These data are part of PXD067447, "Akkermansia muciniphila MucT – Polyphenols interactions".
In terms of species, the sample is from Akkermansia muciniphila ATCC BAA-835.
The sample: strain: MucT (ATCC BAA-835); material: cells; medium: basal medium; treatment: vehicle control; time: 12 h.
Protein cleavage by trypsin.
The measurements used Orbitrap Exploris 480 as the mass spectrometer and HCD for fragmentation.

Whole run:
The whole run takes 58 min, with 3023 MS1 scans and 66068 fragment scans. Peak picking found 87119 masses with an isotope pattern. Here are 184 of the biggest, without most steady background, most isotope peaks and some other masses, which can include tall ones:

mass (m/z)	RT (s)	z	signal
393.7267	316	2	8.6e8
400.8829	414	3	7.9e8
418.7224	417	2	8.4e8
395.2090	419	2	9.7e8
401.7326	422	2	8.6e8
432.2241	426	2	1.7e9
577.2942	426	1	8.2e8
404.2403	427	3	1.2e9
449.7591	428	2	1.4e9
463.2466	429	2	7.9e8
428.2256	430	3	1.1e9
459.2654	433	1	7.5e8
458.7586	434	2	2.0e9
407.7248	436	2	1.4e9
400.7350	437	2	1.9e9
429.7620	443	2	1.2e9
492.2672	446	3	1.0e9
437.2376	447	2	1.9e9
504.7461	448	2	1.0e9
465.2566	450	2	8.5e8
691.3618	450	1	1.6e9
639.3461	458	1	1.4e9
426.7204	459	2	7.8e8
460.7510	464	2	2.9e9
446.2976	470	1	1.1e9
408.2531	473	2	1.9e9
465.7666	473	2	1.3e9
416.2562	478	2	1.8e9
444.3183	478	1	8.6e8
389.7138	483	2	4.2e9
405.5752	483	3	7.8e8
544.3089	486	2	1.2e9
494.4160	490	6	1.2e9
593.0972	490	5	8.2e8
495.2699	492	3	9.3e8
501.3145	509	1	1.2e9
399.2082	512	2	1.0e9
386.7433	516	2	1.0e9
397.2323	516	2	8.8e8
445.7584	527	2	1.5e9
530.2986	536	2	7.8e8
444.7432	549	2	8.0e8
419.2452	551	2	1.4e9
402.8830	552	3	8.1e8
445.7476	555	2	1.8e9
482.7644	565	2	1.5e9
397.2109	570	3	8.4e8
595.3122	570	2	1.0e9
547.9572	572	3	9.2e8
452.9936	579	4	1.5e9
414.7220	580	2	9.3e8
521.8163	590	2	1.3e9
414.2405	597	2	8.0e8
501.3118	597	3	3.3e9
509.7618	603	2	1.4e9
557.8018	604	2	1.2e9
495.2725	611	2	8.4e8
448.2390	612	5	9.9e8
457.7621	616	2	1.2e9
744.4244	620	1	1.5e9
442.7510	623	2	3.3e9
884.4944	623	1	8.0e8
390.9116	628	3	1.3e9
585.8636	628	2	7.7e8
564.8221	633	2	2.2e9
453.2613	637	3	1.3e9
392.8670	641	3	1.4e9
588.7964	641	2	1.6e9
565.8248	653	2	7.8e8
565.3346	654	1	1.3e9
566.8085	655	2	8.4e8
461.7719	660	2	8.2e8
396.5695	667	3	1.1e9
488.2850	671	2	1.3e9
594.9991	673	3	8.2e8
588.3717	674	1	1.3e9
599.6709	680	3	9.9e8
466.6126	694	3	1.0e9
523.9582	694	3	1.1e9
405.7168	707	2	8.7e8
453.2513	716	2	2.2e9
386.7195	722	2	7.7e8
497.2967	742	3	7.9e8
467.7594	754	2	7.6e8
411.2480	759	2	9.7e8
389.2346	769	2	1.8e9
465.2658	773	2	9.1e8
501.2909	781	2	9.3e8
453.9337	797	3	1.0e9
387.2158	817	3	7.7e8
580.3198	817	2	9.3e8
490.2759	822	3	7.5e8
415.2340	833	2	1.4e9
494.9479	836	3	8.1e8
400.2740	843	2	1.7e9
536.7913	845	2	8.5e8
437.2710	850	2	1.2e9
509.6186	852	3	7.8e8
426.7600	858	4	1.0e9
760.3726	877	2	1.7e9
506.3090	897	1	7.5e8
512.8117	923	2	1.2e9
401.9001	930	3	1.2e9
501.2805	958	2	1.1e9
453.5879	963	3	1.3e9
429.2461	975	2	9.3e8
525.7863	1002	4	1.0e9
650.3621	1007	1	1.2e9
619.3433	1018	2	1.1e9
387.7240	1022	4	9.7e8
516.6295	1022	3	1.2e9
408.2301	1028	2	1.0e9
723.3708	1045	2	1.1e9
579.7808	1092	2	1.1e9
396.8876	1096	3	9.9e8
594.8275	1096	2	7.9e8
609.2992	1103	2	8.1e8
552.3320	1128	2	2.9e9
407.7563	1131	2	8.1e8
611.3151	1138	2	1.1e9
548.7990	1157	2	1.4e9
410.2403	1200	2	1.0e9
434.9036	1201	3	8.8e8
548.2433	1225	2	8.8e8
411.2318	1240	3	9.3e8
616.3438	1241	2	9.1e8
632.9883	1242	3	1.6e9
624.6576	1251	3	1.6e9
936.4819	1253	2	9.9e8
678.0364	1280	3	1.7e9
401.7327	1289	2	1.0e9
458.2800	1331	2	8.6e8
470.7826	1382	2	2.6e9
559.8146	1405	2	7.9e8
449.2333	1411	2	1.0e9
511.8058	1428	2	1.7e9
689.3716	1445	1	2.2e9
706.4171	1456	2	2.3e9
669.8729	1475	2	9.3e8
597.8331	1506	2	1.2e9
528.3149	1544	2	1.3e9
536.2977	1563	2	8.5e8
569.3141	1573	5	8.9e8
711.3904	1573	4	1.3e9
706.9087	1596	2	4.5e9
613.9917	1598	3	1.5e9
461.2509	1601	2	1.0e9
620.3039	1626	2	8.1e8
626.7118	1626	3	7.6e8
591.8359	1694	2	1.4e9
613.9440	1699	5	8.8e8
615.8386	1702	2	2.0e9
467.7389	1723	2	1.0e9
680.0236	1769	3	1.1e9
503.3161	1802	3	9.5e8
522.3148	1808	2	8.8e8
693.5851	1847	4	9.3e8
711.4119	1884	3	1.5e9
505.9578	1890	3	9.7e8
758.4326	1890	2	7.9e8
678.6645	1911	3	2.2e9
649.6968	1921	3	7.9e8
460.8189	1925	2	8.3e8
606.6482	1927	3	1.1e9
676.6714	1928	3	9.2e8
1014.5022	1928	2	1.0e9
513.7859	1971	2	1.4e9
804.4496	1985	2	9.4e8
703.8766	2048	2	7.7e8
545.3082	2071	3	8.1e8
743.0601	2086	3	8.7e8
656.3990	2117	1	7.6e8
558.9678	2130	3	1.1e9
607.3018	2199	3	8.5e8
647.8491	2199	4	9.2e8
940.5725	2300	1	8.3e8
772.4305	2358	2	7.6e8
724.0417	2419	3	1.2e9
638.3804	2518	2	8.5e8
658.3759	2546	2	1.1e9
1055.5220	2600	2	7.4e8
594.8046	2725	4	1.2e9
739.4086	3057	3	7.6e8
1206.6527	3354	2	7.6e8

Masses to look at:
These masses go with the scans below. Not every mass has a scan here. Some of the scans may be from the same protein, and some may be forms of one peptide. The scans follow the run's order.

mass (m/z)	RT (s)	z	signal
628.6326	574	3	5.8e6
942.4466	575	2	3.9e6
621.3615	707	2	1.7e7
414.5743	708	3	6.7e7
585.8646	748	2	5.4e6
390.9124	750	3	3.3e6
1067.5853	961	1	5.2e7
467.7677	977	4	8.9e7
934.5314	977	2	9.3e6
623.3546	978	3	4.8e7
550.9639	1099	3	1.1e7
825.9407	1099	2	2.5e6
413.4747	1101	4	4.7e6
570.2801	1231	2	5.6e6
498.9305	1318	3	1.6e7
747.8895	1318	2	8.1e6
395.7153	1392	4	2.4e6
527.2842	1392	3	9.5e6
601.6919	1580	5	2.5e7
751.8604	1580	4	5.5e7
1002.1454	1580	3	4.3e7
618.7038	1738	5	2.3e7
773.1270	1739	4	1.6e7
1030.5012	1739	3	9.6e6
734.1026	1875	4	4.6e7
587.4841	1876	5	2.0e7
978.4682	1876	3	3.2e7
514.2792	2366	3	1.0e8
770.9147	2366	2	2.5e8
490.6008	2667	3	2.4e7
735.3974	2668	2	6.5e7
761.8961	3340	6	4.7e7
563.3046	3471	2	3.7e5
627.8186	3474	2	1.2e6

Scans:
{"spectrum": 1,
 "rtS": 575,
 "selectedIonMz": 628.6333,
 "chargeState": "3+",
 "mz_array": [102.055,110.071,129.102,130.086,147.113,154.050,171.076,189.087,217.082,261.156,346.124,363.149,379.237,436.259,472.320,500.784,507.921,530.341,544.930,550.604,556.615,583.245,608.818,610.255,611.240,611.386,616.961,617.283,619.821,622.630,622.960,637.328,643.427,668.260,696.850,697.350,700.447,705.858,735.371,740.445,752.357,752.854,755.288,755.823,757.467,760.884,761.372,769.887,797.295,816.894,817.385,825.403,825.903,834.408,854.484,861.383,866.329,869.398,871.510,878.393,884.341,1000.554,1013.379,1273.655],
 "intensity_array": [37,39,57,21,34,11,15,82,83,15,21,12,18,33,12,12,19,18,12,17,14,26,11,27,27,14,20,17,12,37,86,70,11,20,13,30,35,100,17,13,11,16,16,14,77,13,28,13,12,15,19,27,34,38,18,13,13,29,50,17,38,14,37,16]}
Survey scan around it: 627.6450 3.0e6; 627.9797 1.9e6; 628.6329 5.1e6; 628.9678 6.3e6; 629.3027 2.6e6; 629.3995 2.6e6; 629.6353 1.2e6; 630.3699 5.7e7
Assigned peaks: 147.113 is y1, 261.156 is y2, 530.341 is y4, 643.427 is y5, 700.447 is y6, 757.467 is y7, 379.237 is y7^2, 871.510 is y8, 436.259 is y8^2, 1000.554 is y9, 500.784 is y9^2, 608.818 is y11^2, 1273.655 is y12, 637.328 is y12^2, 705.858 is y13^2, 769.887 is y14^2, 834.408 is y15^2, 217.082 is b2, 346.124 is b3, 611.240 is b5, 668.260 is b6, 755.288 is b7, 884.341 is b8, 1013.379 is b9, 755.823 is b14^2, 869.398 is b16^2, 129.102 is y1-18, 130.086 is y1-17, 740.445 is y7-17, 854.484 is y8-17, 696.850 is y13-18^2, 697.350 is y13-17^2, 760.884 is y14-18^2, 761.372 is y14-17^2, 825.403 is y15-18^2, 866.329 is b8-18, 189.087 is a2, 583.245 is a5, 622.630 is precursor-18^3, 622.960 is precursor-17^3, 102.055 is imm(E), 110.071 is imm(H), 825.903 is y15-18^2 M+1
Leading candidate: SEEQHGSEENGGIRINK
Estimated probability: 99%
Protein: Pseudouridine synthase (Amuc_0242, B2UMD6)

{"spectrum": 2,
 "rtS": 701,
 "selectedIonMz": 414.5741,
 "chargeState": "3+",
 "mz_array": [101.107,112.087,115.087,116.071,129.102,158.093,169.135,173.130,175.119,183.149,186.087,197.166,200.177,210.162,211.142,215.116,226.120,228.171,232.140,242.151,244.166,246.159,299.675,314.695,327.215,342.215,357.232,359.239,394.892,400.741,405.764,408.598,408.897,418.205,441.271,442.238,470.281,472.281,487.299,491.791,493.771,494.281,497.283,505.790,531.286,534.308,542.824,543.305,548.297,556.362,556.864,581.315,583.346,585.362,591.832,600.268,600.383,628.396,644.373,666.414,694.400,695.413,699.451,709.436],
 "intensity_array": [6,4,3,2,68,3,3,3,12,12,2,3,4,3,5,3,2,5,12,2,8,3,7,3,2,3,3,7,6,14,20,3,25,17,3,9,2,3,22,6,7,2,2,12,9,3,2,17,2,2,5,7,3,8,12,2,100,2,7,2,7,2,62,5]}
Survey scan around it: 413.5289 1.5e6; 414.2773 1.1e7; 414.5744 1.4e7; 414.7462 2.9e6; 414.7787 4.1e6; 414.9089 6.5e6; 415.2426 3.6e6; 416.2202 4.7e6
Assigned peaks: 175.119 is y1, 232.140 is y2, 418.205 is y4, 531.286 is y5, 644.373 is y6, 400.741 is y7^2, 493.771 is y9^2, 543.305 is y10^2, 327.215 is b3, 442.238 is b4, 299.675 is b5^2, 441.271 is b8^2, 505.790 is b9^2, 534.308 is b10^2, 158.093 is y1-17, 215.116 is y2-17, 581.315 is b5-17, 694.400 is b6-17, 497.283 is b9-17^2, 408.897 is precursor-17^3, 112.087 is imm(R-17)
Leading candidate: RVADRLIGEGR
Estimated probability: 99%
Protein: Pseudouridine synthase (Amuc_0242, B2UMD6)
Probable second peptide in the scan: KVLQLAR, 2+, precursor 414.28. Ions: 228.171 is b2, 359.239 is y3, 487.299 is y4, 600.383 is y5, 699.451 is y6

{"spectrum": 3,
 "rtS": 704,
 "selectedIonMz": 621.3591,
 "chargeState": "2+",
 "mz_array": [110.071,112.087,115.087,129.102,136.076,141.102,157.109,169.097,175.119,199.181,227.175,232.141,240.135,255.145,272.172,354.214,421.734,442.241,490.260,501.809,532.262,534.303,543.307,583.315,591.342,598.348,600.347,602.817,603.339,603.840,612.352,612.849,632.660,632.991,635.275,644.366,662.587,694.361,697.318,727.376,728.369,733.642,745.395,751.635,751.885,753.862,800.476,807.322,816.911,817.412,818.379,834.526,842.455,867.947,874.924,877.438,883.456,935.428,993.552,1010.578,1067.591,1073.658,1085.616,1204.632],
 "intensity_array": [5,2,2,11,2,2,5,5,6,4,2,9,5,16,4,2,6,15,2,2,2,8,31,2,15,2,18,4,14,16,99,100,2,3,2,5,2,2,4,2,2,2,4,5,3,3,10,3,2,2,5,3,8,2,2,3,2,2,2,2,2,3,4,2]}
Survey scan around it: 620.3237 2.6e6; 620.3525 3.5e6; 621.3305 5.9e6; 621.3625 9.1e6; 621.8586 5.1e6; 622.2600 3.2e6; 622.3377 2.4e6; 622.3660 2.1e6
The same neutral mass as scan 2, at another charge and at about the same time. Recurring here: scan 2's b4, b10^2, y1, y2, y6 and y10^2.
Assigned peaks: 175.119 is y1, 232.141 is y2, 644.366 is y6, 800.476 is y7, 1085.616 is y10, 543.307 is y10^2, 442.241 is b4, 598.348 is b5, 1010.578 is b9, 1067.591 is b10, 534.303 is b10^2, 157.109 is y1-18, 993.552 is b9-17, 612.352 is precursor-18^2, 612.849 is precursor-17^2, 199.181 is int LI-28, 227.175 is int LI, 112.087 is imm(R-17)
Leading candidate: RVADRLIGEGR
Estimated probability: 99%
Protein: Pseudouridine synthase (Amuc_0242, B2UMD6)

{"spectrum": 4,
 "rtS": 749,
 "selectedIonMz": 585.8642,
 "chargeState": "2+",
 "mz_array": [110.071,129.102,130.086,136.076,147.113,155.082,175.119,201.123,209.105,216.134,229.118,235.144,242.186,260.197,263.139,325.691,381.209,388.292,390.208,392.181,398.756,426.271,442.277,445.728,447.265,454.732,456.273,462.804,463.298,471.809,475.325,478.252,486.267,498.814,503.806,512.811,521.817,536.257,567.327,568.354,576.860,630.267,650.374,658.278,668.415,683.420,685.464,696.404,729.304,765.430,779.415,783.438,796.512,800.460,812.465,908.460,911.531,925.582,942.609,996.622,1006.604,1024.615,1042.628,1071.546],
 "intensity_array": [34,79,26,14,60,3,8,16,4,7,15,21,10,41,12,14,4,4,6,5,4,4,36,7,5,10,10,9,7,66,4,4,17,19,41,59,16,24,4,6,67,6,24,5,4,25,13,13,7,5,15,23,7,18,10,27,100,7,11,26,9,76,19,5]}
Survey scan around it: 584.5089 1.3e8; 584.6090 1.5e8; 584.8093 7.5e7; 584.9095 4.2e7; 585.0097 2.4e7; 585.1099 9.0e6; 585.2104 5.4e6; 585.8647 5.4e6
Assigned peaks: 147.113 is y1, 260.197 is y2, 388.292 is y3, 475.325 is y4, 685.464 is y6, 942.609 is y8, 471.809 is y8^2, 229.118 is b2, 486.267 is b4, 696.404 is b6, 783.438 is b7, 911.531 is b8, 456.273 is b8^2, 1024.615 is b9, 512.811 is b9^2, 129.102 is y1-18, 130.086 is y1-17, 242.186 is y2-18, 925.582 is y8-17, 462.804 is y8-18^2, 463.298 is y8-17^2, 765.430 is b7-18, 447.265 is b8-18^2, 1006.604 is b9-18, 503.806 is b9-18^2, 201.123 is a2, 996.622 is a9, 576.860 is precursor-18^2, 216.134 is int SK, 426.271 is int PLSK
Leading candidate: VETRPLSKLK
Estimated probability: 99%
Protein: Small ribosomal subunit protein uS17 (rpsQ, B2UMT0)

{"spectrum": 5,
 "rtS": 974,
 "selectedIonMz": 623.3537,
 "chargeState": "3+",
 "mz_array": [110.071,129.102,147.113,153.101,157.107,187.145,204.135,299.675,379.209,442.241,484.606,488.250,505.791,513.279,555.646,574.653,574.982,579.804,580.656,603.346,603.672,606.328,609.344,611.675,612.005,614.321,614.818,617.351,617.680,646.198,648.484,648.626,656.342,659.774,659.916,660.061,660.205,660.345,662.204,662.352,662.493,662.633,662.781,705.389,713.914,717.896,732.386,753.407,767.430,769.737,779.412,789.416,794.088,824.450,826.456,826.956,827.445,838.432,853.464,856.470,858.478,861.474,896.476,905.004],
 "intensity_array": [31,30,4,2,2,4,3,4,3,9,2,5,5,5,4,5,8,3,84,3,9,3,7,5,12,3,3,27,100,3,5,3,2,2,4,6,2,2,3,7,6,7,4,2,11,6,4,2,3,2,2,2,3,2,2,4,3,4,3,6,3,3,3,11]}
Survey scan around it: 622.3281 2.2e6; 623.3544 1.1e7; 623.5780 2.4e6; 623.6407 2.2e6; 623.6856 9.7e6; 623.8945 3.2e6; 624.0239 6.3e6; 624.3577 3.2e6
Relative to scan 3, this peptide measures about 626.34 Da heavier. Recurring here: that scan's b4. Shifted by that mass, divided by the ion's charge: that scan's y2 to 858.478 (y8 here), y10^2 to 856.470 (y16^2 here).
Assigned peaks: 147.113 is y1, 204.135 is y2, 858.478 is y8, 713.914 is y13^2, 856.470 is y16^2, 442.241 is b4, 299.675 is b5^2, 505.791 is b9^2, 861.474 is b16^2, 129.102 is y1-18, 603.346 is b11-18^2, 717.896 is b13-17^2, 767.430 is b14-17^2, 824.450 is b15-17^2, 617.351 is precursor-18^3, 617.680 is precursor-17^3
Leading candidate: RVADRLIGEGRVEVNGK
Estimated probability: 90%
Protein: Pseudouridine synthase (Amuc_0242, B2UMD6)

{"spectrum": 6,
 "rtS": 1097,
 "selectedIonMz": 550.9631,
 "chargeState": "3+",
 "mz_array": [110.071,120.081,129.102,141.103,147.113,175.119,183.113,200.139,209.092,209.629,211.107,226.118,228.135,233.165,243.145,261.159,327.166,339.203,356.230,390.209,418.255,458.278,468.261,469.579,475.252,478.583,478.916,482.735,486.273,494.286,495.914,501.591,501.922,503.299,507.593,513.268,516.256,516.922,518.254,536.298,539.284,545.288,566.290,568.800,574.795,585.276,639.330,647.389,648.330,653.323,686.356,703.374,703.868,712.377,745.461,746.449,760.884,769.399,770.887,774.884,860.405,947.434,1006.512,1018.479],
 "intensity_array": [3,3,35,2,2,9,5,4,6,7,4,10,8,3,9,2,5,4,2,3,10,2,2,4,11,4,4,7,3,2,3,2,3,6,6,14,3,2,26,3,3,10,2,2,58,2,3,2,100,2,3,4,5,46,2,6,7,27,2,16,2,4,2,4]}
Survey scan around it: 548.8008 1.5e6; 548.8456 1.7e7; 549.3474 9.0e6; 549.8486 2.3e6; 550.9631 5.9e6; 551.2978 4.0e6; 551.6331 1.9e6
Assigned peaks: 175.119 is y1, 418.255 is y3, 209.629 is y3^2, 482.735 is y8^2, 518.254 is y9^2, 574.795 is y10^2, 648.330 is y11^2, 712.377 is y12^2, 475.252 is y12^3, 769.399 is y13^2, 513.268 is y13^3, 228.135 is b2, 356.230 is b3, 503.299 is b4, 516.256 is y4-17, 686.356 is y6-17, 860.405 is y7-17, 947.434 is y8-17, 1018.479 is y9-17, 639.330 is y11-18^2, 703.868 is y12-17^2, 760.884 is y13-17^2, 211.107 is b2-17, 339.203 is b3-17, 486.273 is b4-17, 243.145 is b4-18^2, 200.139 is a2, 545.288 is precursor-17^3, 233.165 is int FL-28, 261.159 is int FL, 120.081 is imm(F)
Leading candidate: INKFLASC(+71.04)GIDSRR
Estimated probability: 75%
Protein: Pseudouridine synthase (Amuc_0242, B2UMD6), if the peptide is right

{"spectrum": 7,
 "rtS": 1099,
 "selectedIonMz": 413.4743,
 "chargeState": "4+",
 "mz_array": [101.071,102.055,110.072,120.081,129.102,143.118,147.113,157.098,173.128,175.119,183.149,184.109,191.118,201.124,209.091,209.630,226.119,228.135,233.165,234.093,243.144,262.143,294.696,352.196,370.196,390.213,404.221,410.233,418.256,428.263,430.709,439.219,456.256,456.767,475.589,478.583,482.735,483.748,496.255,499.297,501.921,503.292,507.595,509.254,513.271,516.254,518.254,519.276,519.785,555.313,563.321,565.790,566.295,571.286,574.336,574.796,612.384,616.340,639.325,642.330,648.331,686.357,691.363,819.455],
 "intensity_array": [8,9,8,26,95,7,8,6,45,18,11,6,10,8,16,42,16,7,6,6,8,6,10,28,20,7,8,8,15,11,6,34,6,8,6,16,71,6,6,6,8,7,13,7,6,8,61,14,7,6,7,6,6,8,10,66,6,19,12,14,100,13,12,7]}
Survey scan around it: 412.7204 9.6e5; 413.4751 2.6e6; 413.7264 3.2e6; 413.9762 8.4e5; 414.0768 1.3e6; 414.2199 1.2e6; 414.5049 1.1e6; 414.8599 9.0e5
Assigned peaks: 175.119 is y1, 418.256 is y3, 209.630 is y3^2, 352.196 is y6^2, 439.219 is y7^2, 482.735 is y8^2, 518.254 is y9^2, 574.796 is y10^2, 648.331 is y11^2, 513.271 is y13^3, 228.135 is b2, 516.254 is y4-17, 686.357 is y6-17, 430.709 is y7-17^2, 565.790 is y10-18^2, 639.325 is y11-18^2, 243.144 is b4-18^2, 390.213 is int NKF, 120.081 is imm(F), 566.295 is y10-18^2 M+1
Leading candidate: INKFLASC(+71.04)GIDSRR
Estimated probability: 90%
Protein: Pseudouridine synthase (Amuc_0242, B2UMD6)

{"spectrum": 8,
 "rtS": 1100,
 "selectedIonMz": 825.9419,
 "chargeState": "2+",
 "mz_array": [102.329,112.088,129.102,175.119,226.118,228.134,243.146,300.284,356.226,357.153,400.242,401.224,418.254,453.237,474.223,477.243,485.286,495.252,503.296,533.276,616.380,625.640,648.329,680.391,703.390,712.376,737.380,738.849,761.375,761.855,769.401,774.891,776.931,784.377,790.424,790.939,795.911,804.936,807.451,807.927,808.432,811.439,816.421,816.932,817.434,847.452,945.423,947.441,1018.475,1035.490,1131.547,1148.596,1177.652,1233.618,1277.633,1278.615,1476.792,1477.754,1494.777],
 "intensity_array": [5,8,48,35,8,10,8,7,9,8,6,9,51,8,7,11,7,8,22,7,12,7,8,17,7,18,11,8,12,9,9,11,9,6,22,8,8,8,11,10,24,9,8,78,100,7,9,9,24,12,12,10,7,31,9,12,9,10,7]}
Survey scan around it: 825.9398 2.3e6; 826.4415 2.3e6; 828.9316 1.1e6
Same neutral mass as scan 7, in a different charge state and at about the same time. The peaks in common include that scan's b2, y1, y3 and y11^2.
Assigned peaks: 175.119 is y1, 418.254 is y3, 533.276 is y4, 703.390 is y6, 1035.490 is y9, 1148.596 is y10, 648.329 is y11^2, 712.376 is y12^2, 769.401 is y13^2, 228.134 is b2, 356.226 is b3, 503.296 is b4, 616.380 is b5, 1233.618 is b11, 1476.792 is b13, 400.242 is y3-18, 401.224 is y3-17, 947.441 is y8-17, 474.223 is y8-17^2, 1018.475 is y9-17, 1131.547 is y10-17, 1277.633 is y11-18, 1278.615 is y11-17, 485.286 is b4-18, 816.932 is precursor-18^2, 817.434 is precursor-17^2, 243.146 is int NK, 112.088 is imm(R-17)
Leading candidate: INKFLASC(+71.04)GIDSRR
Estimated probability: 70%
Protein: Pseudouridine synthase (Amuc_0242, B2UMD6), if the peptide is right

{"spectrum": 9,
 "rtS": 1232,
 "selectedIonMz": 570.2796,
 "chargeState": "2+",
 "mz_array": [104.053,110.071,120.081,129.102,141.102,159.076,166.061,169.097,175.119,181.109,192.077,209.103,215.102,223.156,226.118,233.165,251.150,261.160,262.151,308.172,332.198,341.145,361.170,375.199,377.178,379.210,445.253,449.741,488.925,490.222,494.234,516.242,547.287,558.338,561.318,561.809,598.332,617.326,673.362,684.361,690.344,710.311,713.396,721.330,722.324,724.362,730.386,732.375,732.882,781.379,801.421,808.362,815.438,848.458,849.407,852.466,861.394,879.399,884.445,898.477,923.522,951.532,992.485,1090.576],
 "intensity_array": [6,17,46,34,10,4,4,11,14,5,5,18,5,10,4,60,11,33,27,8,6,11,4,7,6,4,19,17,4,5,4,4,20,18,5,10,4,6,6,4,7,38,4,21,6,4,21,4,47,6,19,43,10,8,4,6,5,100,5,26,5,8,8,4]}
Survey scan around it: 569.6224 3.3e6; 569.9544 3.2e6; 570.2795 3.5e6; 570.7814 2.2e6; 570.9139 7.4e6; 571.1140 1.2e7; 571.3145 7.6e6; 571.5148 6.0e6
Assigned peaks: 175.119 is y1, 262.151 is y2, 377.178 is y3, 547.287 is y5, 721.330 is y6, 361.170 is y6^2, 808.362 is y7, 879.399 is y8, 992.485 is y9, 261.160 is b2, 332.198 is b3, 861.394 is y8-18, 233.165 is a2, 159.076 is int AS, 120.081 is imm(F)
Leading candidate: FLASC(+71.04)GIDSR
Estimated probability: 90%
Protein: Pseudouridine synthase (Amuc_0242, B2UMD6)

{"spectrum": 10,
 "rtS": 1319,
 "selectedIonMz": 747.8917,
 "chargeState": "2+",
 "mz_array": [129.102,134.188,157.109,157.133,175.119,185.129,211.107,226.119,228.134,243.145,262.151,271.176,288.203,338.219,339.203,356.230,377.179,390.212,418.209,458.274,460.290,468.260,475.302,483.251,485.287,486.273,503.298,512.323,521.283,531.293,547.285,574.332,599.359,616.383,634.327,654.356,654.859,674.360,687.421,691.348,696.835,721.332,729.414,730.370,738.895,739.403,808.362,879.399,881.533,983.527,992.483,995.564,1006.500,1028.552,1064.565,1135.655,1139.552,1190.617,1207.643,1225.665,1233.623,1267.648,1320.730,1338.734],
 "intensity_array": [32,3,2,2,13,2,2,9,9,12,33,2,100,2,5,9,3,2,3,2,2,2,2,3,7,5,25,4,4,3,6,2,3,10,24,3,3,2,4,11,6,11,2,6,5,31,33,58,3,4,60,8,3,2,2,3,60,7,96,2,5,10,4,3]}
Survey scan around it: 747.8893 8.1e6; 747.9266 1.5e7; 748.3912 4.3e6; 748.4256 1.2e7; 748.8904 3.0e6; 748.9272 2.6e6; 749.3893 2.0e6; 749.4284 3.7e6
Compared with scan 7, the neutral mass is about 156.10 Da lighter. The peaks in common include scan 7's b2 and y1. Moved by the same mass: that scan's y3 to 262.151 (y2 here).
Assigned peaks: 175.119 is y1, 262.151 is y2, 377.179 is y3, 547.285 is y5, 721.332 is y6, 808.362 is y7, 879.399 is y8, 992.483 is y9, 1139.552 is y10, 1267.648 is y11, 634.327 is y11^2, 691.348 is y12^2, 228.134 is b2, 356.230 is b3, 503.298 is b4, 616.383 is b5, 687.421 is b6, 1233.623 is b11, 157.109 is y1-18, 211.107 is b2-17, 338.219 is b3-18, 339.203 is b3-17, 485.287 is b4-18, 486.273 is b4-17, 599.359 is b5-17, 475.302 is a4, 157.133 is int LA-28, 185.129 is int LA, 243.145 is int NK, 390.212 is int NKF, 460.290 is int KFLA
Leading candidate: INKFLASC(+71.04)GIDSR
Estimated probability: 90%
Protein: Pseudouridine synthase (Amuc_0242, B2UMD6)

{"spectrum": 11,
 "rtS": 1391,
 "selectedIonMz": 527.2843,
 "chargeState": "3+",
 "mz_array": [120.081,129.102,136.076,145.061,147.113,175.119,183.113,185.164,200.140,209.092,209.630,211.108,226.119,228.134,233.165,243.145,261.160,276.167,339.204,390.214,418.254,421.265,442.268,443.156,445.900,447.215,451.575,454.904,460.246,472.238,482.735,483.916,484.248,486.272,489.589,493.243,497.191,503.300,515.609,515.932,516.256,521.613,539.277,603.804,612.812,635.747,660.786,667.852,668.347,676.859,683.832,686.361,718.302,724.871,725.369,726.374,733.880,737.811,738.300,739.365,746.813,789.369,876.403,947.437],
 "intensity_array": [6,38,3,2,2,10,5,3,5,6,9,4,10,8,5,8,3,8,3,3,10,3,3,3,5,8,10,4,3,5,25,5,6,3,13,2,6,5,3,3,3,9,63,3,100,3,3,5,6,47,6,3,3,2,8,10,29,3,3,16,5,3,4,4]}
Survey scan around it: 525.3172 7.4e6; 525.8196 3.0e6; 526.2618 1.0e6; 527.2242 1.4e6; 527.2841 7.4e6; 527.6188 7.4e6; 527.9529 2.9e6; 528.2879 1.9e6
Compared with scan 7, this peptide measures about 71.04 Da lighter. Recurring here: scan 7's b2, y1, y3 and y3^2. Moved by the same mass, divided by the ion's charge: that scan's y8^2 to 447.215, y9^2 to 482.735, y10^2 to 539.277, y11^2 to 612.812, y13^3 to 489.589.
Assigned peaks: 175.119 is y1, 418.254 is y3, 209.630 is y3^2, 447.215 is y8^2, 482.735 is y9^2, 539.277 is y10^2, 612.812 is y11^2, 676.859 is y12^2, 451.575 is y12^3, 733.880 is y13^2, 489.589 is y13^3, 228.134 is b2, 503.300 is b4, 516.256 is y4-17, 686.361 is y6-17, 789.369 is y7-17, 876.403 is y8-17, 947.437 is y9-17, 603.804 is y11-18^2, 667.852 is y12-18^2, 668.347 is y12-17^2, 724.871 is y13-18^2, 725.369 is y13-17^2, 211.108 is b2-17, 339.204 is b3-17, 486.272 is b4-17, 243.145 is b4-18^2, 200.140 is a2, 521.613 is precursor-17^3, 233.165 is int FL-28, 261.160 is int FL, 390.214 is int NKF, 120.081 is imm(F)
Leading candidate: INKFLASCGIDSRR
Estimated probability: 99%
Protein: Pseudouridine synthase (Amuc_0242, B2UMD6)

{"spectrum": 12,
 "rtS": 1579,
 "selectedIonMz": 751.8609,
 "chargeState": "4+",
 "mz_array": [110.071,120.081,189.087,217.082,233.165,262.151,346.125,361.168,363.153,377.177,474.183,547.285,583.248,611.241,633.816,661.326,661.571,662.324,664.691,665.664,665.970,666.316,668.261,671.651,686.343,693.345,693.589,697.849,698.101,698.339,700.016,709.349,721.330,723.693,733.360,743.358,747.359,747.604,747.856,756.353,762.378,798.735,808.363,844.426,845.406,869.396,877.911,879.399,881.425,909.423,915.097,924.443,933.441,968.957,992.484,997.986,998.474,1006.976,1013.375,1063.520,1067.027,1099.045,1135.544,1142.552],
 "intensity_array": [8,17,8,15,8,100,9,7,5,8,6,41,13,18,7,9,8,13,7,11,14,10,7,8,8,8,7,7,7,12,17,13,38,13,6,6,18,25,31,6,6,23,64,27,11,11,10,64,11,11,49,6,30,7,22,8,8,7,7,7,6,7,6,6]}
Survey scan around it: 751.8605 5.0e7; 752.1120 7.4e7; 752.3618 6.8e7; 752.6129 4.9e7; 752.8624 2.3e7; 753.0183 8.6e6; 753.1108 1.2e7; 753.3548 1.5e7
Against scan 10, this peptide measures about 1509.65 Da heavier. The peaks in common include scan 10's y2, y3, y5, y6, y7, y8 and y9.
Assigned peaks: 262.151 is y2, 377.177 is y3, 547.285 is y5, 721.330 is y6, 361.168 is y6^2, 808.363 is y7, 879.399 is y8, 992.484 is y9, 664.691 is y18^3, 798.735 is y22^3, 844.426 is y23^3, 217.082 is b2, 346.125 is b3, 474.183 is b4, 611.241 is b5, 668.261 is b6, 1013.375 is b9, 869.396 is b16^2, 933.441 is b17^2, 1006.976 is b18^2, 671.651 is b18^3, 1063.520 is b19^2, 709.349 is b19^3, 1099.045 is b20^2, 1142.552 is b21^2, 915.097 is b25^3, 924.443 is b17-18^2, 998.474 is b18-17^2, 189.087 is a2, 583.248 is a5, 747.359 is precursor-18^4, 747.604 is precursor-17^4, 110.071 is imm(H), 120.081 is imm(F), 747.856 is precursor-17^4 M+1
Leading candidate: SEEQHGSEENGGIRINKFLASC(+71.04)GIDSR
Estimated probability: 90%
Protein: Pseudouridine synthase (Amuc_0242, B2UMD6)

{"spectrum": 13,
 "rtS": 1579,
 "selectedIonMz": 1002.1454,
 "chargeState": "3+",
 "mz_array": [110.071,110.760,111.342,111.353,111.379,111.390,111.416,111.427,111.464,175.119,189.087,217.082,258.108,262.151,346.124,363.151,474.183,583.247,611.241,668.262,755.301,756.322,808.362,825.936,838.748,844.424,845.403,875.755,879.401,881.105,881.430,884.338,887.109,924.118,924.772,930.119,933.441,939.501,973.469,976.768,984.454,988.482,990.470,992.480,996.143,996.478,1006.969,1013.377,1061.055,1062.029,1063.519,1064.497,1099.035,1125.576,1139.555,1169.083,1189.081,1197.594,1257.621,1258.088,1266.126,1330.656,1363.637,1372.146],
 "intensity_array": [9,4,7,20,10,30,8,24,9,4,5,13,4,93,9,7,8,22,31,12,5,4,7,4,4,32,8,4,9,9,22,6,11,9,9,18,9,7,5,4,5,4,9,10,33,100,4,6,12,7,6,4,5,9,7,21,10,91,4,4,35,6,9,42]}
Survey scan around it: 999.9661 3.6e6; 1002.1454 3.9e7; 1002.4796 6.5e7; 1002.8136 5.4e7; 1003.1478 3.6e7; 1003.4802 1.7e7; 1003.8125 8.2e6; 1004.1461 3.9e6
The same neutral mass as scan 12, in a different charge state and at about the same time. The peaks in common include scan 12's b17^2, b18^2, b19^2, b20^2, y2, y7, y8 and y9.
Assigned peaks: 175.119 is y1, 262.151 is y2, 808.362 is y7, 879.401 is y8, 992.480 is y9, 1139.555 is y10, 825.936 is y14^2, 939.501 is y17^2, 1061.055 is y19^2, 1125.576 is y20^2, 1169.083 is y21^2, 1197.594 is y22^2, 1266.126 is y23^2, 887.109 is y24^3, 930.119 is y25^3, 217.082 is b2, 346.124 is b3, 474.183 is b4, 611.241 is b5, 668.262 is b6, 755.301 is b7, 884.338 is b8, 1013.377 is b9, 933.441 is b17^2, 1006.969 is b18^2, 1063.519 is b19^2, 1099.035 is b20^2, 1258.088 is b23^2, 1372.146 is b25^2, 1189.081 is y22-17^2, 1257.621 is y23-17^2, 1363.637 is b25-17^2, 189.087 is a2, 583.247 is a5, 996.143 is precursor-18^3, 996.478 is precursor-17^3, 258.108 is int EQ, 110.071 is imm(H)
Leading candidate: SEEQHGSEENGGIRINKFLASC(+71.04)GIDSR
Estimated probability: 70%
Protein: Pseudouridine synthase (Amuc_0242, B2UMD6), if the peptide is right

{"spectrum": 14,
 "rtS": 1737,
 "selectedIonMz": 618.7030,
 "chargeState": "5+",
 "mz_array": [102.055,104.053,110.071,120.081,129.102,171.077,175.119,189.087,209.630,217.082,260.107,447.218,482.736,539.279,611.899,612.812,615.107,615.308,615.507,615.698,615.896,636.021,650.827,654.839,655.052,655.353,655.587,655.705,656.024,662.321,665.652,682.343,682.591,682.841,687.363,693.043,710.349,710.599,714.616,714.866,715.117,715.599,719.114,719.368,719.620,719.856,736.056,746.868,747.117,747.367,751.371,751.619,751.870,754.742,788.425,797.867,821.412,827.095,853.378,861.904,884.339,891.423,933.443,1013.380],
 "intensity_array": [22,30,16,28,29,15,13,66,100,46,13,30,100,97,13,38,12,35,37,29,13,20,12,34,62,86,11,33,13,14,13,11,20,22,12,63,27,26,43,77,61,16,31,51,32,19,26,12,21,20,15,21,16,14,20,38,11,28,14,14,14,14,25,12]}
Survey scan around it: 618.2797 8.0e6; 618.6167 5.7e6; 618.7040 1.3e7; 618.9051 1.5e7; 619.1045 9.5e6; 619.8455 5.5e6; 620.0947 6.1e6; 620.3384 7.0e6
Compared with scan 1, this peptide measures about 1205.60 Da heavier. The peaks in common include scan 1's b2, b8 and b9.
Assigned peaks: 175.119 is y1, 209.630 is y3^2, 447.218 is y8^2, 482.736 is y9^2, 539.279 is y10^2, 612.812 is y11^2, 636.021 is y17^3, 693.043 is y19^3, 736.056 is y20^3, 827.095 is y23^3, 217.082 is b2, 884.339 is b8, 1013.380 is b9, 933.443 is b17^2, 891.423 is b25^3, 189.087 is a2, 615.107 is precursor-18^5, 102.055 is imm(E), 110.071 is imm(H), 120.081 is imm(F), 615.308 is precursor-18^5 M+1, 615.507 is precursor-18^5 M+2
Leading candidate: SEEQHGSEENGGIRINKFLASCGIDSRR
Estimated probability: 90%
Protein: Pseudouridine synthase (Amuc_0242, B2UMD6)

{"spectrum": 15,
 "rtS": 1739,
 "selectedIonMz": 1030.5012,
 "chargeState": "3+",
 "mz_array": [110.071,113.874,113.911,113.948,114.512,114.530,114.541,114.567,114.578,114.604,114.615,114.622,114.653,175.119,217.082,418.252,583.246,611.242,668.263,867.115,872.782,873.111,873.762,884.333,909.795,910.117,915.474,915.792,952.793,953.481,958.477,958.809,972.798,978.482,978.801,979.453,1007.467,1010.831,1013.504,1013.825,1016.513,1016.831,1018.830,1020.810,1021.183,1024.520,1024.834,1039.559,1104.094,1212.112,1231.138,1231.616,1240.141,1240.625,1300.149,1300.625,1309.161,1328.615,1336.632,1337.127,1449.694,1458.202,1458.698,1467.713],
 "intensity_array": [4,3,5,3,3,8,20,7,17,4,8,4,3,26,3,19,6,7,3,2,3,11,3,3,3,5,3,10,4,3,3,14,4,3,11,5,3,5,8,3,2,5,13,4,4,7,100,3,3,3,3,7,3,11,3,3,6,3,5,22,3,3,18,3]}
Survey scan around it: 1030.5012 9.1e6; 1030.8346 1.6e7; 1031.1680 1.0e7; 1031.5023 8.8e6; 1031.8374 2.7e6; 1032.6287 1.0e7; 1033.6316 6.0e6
The same neutral mass as scan 14, in a different charge state and at about the same time. Shared peaks include scan 14's b2, b8 and y1.
Assigned peaks: 175.119 is y1, 418.252 is y3, 958.477 is y26^3, 217.082 is b2, 611.242 is b5, 668.263 is b6, 884.333 is b8, 1336.632 is b25^2, 1458.202 is b27^2, 1231.616 is y23-17^2, 1300.149 is y24-17^2, 583.246 is a5, 110.071 is imm(H)
Leading candidate: SEEQHGSEENGGIRINKFLASCGIDSRR
Estimated probability: 60%
Protein: Pseudouridine synthase (Amuc_0242, B2UMD6), if the peptide is right

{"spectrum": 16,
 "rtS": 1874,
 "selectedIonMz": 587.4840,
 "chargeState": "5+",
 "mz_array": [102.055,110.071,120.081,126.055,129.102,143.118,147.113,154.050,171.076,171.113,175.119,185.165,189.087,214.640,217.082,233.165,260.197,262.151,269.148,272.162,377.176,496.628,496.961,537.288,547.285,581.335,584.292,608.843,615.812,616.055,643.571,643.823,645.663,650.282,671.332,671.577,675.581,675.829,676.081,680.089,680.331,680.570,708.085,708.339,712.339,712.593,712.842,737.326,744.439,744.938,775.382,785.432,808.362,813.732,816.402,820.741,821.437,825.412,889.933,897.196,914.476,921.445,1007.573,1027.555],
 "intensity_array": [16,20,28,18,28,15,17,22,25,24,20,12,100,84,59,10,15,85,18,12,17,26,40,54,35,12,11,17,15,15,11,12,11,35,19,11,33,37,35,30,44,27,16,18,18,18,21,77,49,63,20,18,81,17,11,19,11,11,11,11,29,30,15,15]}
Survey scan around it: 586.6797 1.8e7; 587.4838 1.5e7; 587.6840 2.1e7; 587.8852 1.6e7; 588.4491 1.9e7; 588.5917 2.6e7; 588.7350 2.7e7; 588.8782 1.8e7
Against scan 12, the neutral mass is about 71.03 Da lighter. Recurring here: that scan's b2, y2, y3 and y5. Shifted by that mass, divided by the ion's charge: scan 12's y7 to 737.326, y8 to 808.362, y9 to 921.445, y23^3 to 820.741.
Assigned peaks: 175.119 is y1, 262.151 is y2, 377.176 is y3, 547.285 is y5, 737.326 is y7, 808.362 is y8, 921.445 is y9, 820.741 is y23^3, 217.082 is b2, 189.087 is a2, 272.162 is int LAS, 102.055 is imm(E), 110.071 is imm(H), 120.081 is imm(F)
Leading candidate: SEEQHGSEENGGIRINKFLASCGIDSR
Estimated probability: 90%
Protein: Pseudouridine synthase (Amuc_0242, B2UMD6)

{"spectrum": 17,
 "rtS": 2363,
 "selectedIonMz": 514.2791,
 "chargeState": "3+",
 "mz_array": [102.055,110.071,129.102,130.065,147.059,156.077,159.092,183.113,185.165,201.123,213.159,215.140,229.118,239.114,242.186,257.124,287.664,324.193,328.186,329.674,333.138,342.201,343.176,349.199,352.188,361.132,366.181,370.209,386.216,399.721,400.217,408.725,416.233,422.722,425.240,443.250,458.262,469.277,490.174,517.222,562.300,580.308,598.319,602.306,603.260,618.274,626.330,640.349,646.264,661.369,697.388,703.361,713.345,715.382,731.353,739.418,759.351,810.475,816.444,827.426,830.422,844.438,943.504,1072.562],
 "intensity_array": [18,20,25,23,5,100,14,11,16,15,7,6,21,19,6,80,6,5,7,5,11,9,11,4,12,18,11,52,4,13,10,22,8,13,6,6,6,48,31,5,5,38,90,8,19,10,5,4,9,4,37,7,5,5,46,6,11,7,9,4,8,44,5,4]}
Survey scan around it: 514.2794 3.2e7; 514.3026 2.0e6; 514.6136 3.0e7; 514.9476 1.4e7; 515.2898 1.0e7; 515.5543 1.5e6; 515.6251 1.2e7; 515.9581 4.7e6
Assigned peaks: 156.077 is y1, 257.124 is y2, 370.209 is y3, 469.277 is y4, 598.319 is y5, 697.388 is y6, 349.199 is y6^2, 810.475 is y7, 242.186 is b2, 416.233 is b3, 602.306 is b4, 731.353 is b5, 366.181 is b5^2, 844.438 is b6, 422.722 is b6^2, 943.504 is b7, 239.114 is y2-18, 580.308 is y5-18, 713.345 is b5-18, 703.361 is a5, 816.444 is a6, 185.165 is int LV-28, 201.123 is int VE-28, 213.159 is int LV, 215.140 is int LT, 229.118 is int VE, 324.193 is int ELV-18, 328.186 is int VEV, 333.138 is int C(+71.04)W-28, 342.201 is int ELV, 361.132 is int C(+71.04)W, 443.250 is int EVLT, 490.174 is int C(+71.04)WE, 603.260 is int C(+71.04)WEL, 618.274 is int KC(+71.04)WE, 102.055 is imm(E), 110.071 is imm(H), 159.092 is imm(W)
Leading candidate: LKC(+71.04)WELVEVLTH
Estimated probability: 90%
Protein: Small ribosomal subunit protein uS17 (rpsQ, B2UMT0)

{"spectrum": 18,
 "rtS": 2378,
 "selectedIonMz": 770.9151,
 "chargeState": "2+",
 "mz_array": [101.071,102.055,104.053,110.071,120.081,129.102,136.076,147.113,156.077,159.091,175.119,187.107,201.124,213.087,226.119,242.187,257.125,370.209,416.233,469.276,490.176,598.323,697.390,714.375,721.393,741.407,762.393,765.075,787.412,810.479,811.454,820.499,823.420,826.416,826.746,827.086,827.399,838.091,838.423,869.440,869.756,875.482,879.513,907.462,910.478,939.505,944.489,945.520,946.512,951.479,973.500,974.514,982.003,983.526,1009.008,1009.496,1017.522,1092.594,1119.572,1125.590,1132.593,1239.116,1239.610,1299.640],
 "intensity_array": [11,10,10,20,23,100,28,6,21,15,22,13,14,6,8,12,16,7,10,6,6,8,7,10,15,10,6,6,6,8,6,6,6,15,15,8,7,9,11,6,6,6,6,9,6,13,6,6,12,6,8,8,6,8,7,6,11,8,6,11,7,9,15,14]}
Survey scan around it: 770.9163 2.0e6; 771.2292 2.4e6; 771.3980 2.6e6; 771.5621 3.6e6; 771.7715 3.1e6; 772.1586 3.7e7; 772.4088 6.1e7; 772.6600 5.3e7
Same neutral mass as scan 17, at another charge and at about the same time. Shared peaks include scan 17's b3, y1, y2, y3, y4, y5, y6 and y7.
Assigned peaks: 156.077 is y1, 257.125 is y2, 370.209 is y3, 469.276 is y4, 598.323 is y5, 697.390 is y6, 810.479 is y7, 1125.590 is y9, 1299.640 is y10, 714.375 is y11^2, 242.187 is b2, 416.233 is b3, 490.176 is int C(+71.04)WE, 102.055 is imm(E), 110.071 is imm(H), 159.091 is imm(W)
Leading candidate: LKC(+71.04)WELVEVLTH
Estimated probability: 90%
Protein: Small ribosomal subunit protein uS17 (rpsQ, B2UMT0)

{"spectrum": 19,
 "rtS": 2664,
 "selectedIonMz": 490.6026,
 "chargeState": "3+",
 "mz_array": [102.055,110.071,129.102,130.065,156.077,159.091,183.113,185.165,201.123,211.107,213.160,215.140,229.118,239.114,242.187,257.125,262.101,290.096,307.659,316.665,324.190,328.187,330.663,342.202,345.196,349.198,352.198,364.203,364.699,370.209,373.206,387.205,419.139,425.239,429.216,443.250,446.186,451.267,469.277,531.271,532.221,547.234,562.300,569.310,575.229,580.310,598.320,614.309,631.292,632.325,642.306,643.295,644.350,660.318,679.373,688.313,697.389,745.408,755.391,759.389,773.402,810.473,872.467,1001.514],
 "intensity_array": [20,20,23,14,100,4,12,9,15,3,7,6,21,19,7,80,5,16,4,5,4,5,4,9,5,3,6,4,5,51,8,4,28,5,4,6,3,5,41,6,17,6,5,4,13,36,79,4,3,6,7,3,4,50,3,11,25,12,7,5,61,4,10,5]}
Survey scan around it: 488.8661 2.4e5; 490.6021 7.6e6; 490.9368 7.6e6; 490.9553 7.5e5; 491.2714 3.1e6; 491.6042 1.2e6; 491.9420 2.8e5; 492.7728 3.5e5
Against scan 17, the neutral mass is about 71.03 Da lighter. Shared peaks include that scan's y1, y2, y3, y4, y5, y6, y6^2 and y7. Moved by the same mass, divided by the ion's charge: scan 17's b3 to 345.196, b4 to 531.271, b5 to 660.318, b5^2 to 330.663, b6 to 773.402.
Assigned peaks: 156.077 is y1, 257.125 is y2, 370.209 is y3, 469.277 is y4, 598.320 is y5, 697.389 is y6, 349.198 is y6^2, 810.473 is y7, 242.187 is b2, 345.196 is b3, 531.271 is b4, 660.318 is b5, 330.663 is b5^2, 773.402 is b6, 387.205 is b6^2, 872.467 is b7, 1001.514 is b8, 239.114 is y2-18, 352.198 is y3-18, 451.267 is y4-18, 580.310 is y5-18, 679.373 is y6-18, 642.306 is b5-18, 643.295 is b5-17, 755.391 is b6-18, 632.325 is a5, 745.408 is a6, 185.165 is int LV-28, 201.123 is int VE-28, 211.107 is int VE-18, 213.160 is int LV, 215.140 is int LT, 229.118 is int VE, 262.101 is int CW-28, 290.096 is int CW, 324.190 is int ELV-18, 328.187 is int VEV, 342.202 is int ELV, 419.139 is int CWE, 429.216 is int WEL, 443.250 is int EVLT, 532.221 is int CWEL, 547.234 is int KCWE, 102.055 is imm(E), 110.071 is imm(H), 159.091 is imm(W)
Leading candidate: LKCWELVEVLTH
Estimated probability: 90%
Protein: Small ribosomal subunit protein uS17 (rpsQ, B2UMT0)

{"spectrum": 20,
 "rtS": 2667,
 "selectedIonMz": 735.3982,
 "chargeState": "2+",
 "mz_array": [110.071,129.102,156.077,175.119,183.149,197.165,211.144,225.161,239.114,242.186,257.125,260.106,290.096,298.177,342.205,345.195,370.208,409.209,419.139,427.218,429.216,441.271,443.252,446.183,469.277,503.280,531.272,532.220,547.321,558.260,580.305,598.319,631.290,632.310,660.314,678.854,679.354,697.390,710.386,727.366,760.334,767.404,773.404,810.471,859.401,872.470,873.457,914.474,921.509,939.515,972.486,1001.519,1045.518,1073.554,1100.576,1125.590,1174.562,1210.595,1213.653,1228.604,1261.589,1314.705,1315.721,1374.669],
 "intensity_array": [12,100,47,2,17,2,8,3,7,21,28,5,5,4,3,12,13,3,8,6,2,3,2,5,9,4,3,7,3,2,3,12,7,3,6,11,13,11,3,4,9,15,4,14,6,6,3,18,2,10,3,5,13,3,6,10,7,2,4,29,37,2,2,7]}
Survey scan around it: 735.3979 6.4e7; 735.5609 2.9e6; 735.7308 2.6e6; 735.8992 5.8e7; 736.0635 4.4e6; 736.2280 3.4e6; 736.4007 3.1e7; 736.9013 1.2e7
The same neutral mass as scan 19, in a different charge state and at about the same time. Shared peaks include that scan's b8, y1, y2, y3, y4, y5, y6 and y7.
Assigned peaks: 156.077 is y1, 257.125 is y2, 370.208 is y3, 469.277 is y4, 598.319 is y5, 697.390 is y6, 810.471 is y7, 939.515 is y8, 1125.590 is y9, 1228.604 is y10, 678.854 is y11^2, 242.186 is b2, 345.195 is b3, 531.272 is b4, 660.314 is b5, 773.404 is b6, 872.470 is b7, 1001.519 is b8, 1100.576 is b9, 1213.653 is b10, 1314.705 is b11, 239.114 is y2-18, 580.305 is y5-18, 921.509 is y8-18, 1210.595 is y10-18, 225.161 is b2-17, 503.280 is a4, 290.096 is int CW, 342.205 is int ELV, 419.139 is int CWE, 429.216 is int WEL, 441.271 is int LVEV, 443.252 is int EVLT, 532.220 is int CWEL, 110.071 is imm(H), 679.354 is y11^2 M+1
Leading candidate: LKCWELVEVLTH
Estimated probability: 99%
Protein: Small ribosomal subunit protein uS17 (rpsQ, B2UMT0)

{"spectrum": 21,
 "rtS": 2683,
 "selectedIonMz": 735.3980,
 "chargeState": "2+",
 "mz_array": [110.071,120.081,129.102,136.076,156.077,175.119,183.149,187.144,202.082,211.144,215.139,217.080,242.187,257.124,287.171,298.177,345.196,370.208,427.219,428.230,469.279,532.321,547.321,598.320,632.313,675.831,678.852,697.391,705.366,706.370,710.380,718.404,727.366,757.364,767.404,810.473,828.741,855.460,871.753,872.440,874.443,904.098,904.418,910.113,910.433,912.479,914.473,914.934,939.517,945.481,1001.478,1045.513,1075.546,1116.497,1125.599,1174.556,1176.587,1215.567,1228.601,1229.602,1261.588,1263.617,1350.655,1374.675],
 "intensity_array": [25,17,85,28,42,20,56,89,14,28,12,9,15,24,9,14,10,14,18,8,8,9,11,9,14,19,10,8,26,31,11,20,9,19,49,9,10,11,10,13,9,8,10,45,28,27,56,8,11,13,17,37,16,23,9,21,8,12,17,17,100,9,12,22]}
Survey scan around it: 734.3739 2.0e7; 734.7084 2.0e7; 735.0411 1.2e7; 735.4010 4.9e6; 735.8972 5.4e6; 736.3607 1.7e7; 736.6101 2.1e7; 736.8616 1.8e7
Same precursor as scan 20 and at about the same time. The peaks in common include scan 20's y4, y5, y6, y7, y8, y9, y10 and y11^2.
Assigned peaks: 156.077 is y1, 257.124 is y2, 370.208 is y3, 469.279 is y4, 598.320 is y5, 697.391 is y6, 810.473 is y7, 939.517 is y8, 1125.599 is y9, 1228.601 is y10, 678.852 is y11^2, 242.187 is b2, 345.196 is b3, 428.230 is b7-17^2, 110.071 is imm(H), 1229.602 is y10 M+1
Leading candidate: LKCWELVEVLTH
Estimated probability: 99%
Protein: Small ribosomal subunit protein uS17 (rpsQ, B2UMT0)
Probable second peptide in the scan: TIDEWAREITDVYSSTYGHWTQKR, 4+, precursor 736.36. Ions: 175.119 is y1, 215.139 is b2, 532.321 is y4, 718.404 is y5, 855.460 is y6, 912.479 is y7, 1075.546 is y8, 1176.587 is y9, 1263.617 is y10, 1350.655 is y11

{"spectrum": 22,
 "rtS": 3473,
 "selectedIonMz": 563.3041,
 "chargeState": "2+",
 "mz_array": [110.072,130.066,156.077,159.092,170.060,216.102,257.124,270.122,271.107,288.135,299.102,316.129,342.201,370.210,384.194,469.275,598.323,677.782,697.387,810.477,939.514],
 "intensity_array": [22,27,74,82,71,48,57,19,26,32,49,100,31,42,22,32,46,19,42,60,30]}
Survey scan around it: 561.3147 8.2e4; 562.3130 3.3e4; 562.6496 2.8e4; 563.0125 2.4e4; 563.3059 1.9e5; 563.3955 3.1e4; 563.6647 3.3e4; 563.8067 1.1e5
Compared with scan 21, the neutral mass is about 344.19 Da lighter. Shared peaks include scan 21's y1, y2, y3, y4, y5, y6, y7 and y8.
Assigned peaks: 156.077 is y1, 257.124 is y2, 370.210 is y3, 469.275 is y4, 598.323 is y5, 697.387 is y6, 810.477 is y7, 939.514 is y8, 316.129 is b2, 288.135 is a2, 342.201 is int ELV, 110.072 is imm(H), 159.092 is imm(W)
Leading candidate: WELVEVLTH
Estimated probability: 99%
Protein: Small ribosomal subunit protein uS17 (rpsQ, B2UMT0)

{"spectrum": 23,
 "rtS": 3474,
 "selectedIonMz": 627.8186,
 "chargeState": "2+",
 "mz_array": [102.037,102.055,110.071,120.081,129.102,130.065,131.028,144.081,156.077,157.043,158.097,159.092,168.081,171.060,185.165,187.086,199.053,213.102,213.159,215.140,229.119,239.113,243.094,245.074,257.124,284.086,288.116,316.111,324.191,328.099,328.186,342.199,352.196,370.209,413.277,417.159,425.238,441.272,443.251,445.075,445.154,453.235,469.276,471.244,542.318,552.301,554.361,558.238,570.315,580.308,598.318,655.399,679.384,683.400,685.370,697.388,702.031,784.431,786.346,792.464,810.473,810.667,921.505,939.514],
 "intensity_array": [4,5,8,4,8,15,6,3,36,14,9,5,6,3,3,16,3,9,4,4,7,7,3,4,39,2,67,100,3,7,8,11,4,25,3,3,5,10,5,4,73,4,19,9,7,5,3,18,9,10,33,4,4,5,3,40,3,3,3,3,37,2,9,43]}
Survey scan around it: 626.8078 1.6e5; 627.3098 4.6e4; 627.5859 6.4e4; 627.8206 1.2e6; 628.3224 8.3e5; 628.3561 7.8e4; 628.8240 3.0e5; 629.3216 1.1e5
Compared with scan 22, the neutral mass is about 129.03 Da heavier. Recurring here: scan 22's y1, y2, y3, y4, y5, y6, y7 and y8. Shifted by that mass: that scan's b2 to 445.154 (b3 here).
Assigned peaks: 156.077 is y1, 257.124 is y2, 370.209 is y3, 469.276 is y4, 598.318 is y5, 697.388 is y6, 810.473 is y7, 939.514 is y8, 316.111 is b2, 445.154 is b3, 558.238 is b4, 786.346 is b6, 239.113 is y2-18, 352.196 is y3-18, 580.308 is y5-18, 792.464 is y7-18, 921.505 is y8-18, 102.037 is a1, 288.116 is a2, 417.159 is a3, 185.165 is int LV-28, 213.159 is int LV, 215.140 is int LT, 229.119 is int VE, 324.191 is int ELV-18, 328.186 is int VEV, 342.199 is int ELV, 441.272 is int LVEV, 443.251 is int EVLT, 471.244 is int ELVE, 102.055 is imm(E), 110.071 is imm(H), 159.092 is imm(W)
Leading candidate: (+26.02)-CWELVEVLTH
Estimated probability: 90%
Protein: Small ribosomal subunit protein uS17 (rpsQ, B2UMT0)

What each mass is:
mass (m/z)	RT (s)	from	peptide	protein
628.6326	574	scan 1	SEEQHGSEENGGIRINK	Pseudouridine synthase (B2UMD6)
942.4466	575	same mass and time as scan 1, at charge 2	SEEQHGSEENGGIRINK	Pseudouridine synthase (B2UMD6)
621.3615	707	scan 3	RVADRLIGEGR	Pseudouridine synthase (B2UMD6)
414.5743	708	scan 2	RVADRLIGEGR	Pseudouridine synthase (B2UMD6)
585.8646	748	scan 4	VETRPLSKLK	rpsQ
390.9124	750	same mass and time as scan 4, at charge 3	VETRPLSKLK	rpsQ
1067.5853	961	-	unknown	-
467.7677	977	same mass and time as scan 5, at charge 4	RVADRLIGEGRVEVNGK	Pseudouridine synthase (B2UMD6)
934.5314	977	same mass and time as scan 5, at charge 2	RVADRLIGEGRVEVNGK	Pseudouridine synthase (B2UMD6)
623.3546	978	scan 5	RVADRLIGEGRVEVNGK	Pseudouridine synthase (B2UMD6)
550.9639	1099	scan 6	INKFLASC(+71.04)GIDSRR (uncertain)	Pseudouridine synthase (B2UMD6), if the peptide is right
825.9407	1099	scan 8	INKFLASC(+71.04)GIDSRR (uncertain)	Pseudouridine synthase (B2UMD6), if the peptide is right
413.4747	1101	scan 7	INKFLASC(+71.04)GIDSRR	Pseudouridine synthase (B2UMD6)
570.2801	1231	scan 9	FLASC(+71.04)GIDSR	Pseudouridine synthase (B2UMD6)
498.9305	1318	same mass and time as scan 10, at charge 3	INKFLASC(+71.04)GIDSR	Pseudouridine synthase (B2UMD6)
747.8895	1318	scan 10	INKFLASC(+71.04)GIDSR	Pseudouridine synthase (B2UMD6)
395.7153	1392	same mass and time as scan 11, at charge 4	INKFLASCGIDSRR	Pseudouridine synthase (B2UMD6)
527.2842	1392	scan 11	INKFLASCGIDSRR	Pseudouridine synthase (B2UMD6)
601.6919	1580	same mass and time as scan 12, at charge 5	SEEQHGSEENGGIRINKFLASC(+71.04)GIDSR	Pseudouridine synthase (B2UMD6)
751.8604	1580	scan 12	SEEQHGSEENGGIRINKFLASC(+71.04)GIDSR	Pseudouridine synthase (B2UMD6)
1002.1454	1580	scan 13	SEEQHGSEENGGIRINKFLASC(+71.04)GIDSR (uncertain)	Pseudouridine synthase (B2UMD6), if the peptide is right
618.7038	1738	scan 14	SEEQHGSEENGGIRINKFLASCGIDSRR	Pseudouridine synthase (B2UMD6)
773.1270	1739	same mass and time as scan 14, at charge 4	SEEQHGSEENGGIRINKFLASCGIDSRR	Pseudouridine synthase (B2UMD6)
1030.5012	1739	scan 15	SEEQHGSEENGGIRINKFLASCGIDSRR (uncertain)	Pseudouridine synthase (B2UMD6), if the peptide is right
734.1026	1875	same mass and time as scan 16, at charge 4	SEEQHGSEENGGIRINKFLASCGIDSR	Pseudouridine synthase (B2UMD6)
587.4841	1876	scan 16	SEEQHGSEENGGIRINKFLASCGIDSR	Pseudouridine synthase (B2UMD6)
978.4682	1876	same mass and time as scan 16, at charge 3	SEEQHGSEENGGIRINKFLASCGIDSR	Pseudouridine synthase (B2UMD6)
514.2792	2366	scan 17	LKC(+71.04)WELVEVLTH	rpsQ
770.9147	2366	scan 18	LKC(+71.04)WELVEVLTH	rpsQ
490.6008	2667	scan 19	LKCWELVEVLTH	rpsQ
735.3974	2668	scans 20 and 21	LKCWELVEVLTH	rpsQ
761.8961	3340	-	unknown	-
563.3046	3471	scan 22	WELVEVLTH	rpsQ
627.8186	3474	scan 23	(+26.02)-CWELVEVLTH	rpsQ

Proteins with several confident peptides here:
- Scans 1, 2, 3, 5, 7, 9, 10, 11, 12, 14 and 16: 8 peptides of Pseudouridine synthase (Amuc_0242, B2UMD6). These scans cover residues 2-45 of its 467 residues. Scans 6, 8, 13 and 15 may belong here too.
- Scans 4, 17, 18, 19, 20, 21, 22 and 23: 4 peptides of Small ribosomal subunit protein uS17 (rpsQ, B2UMT0). These scans cover residues 71-90 of its 90 residues.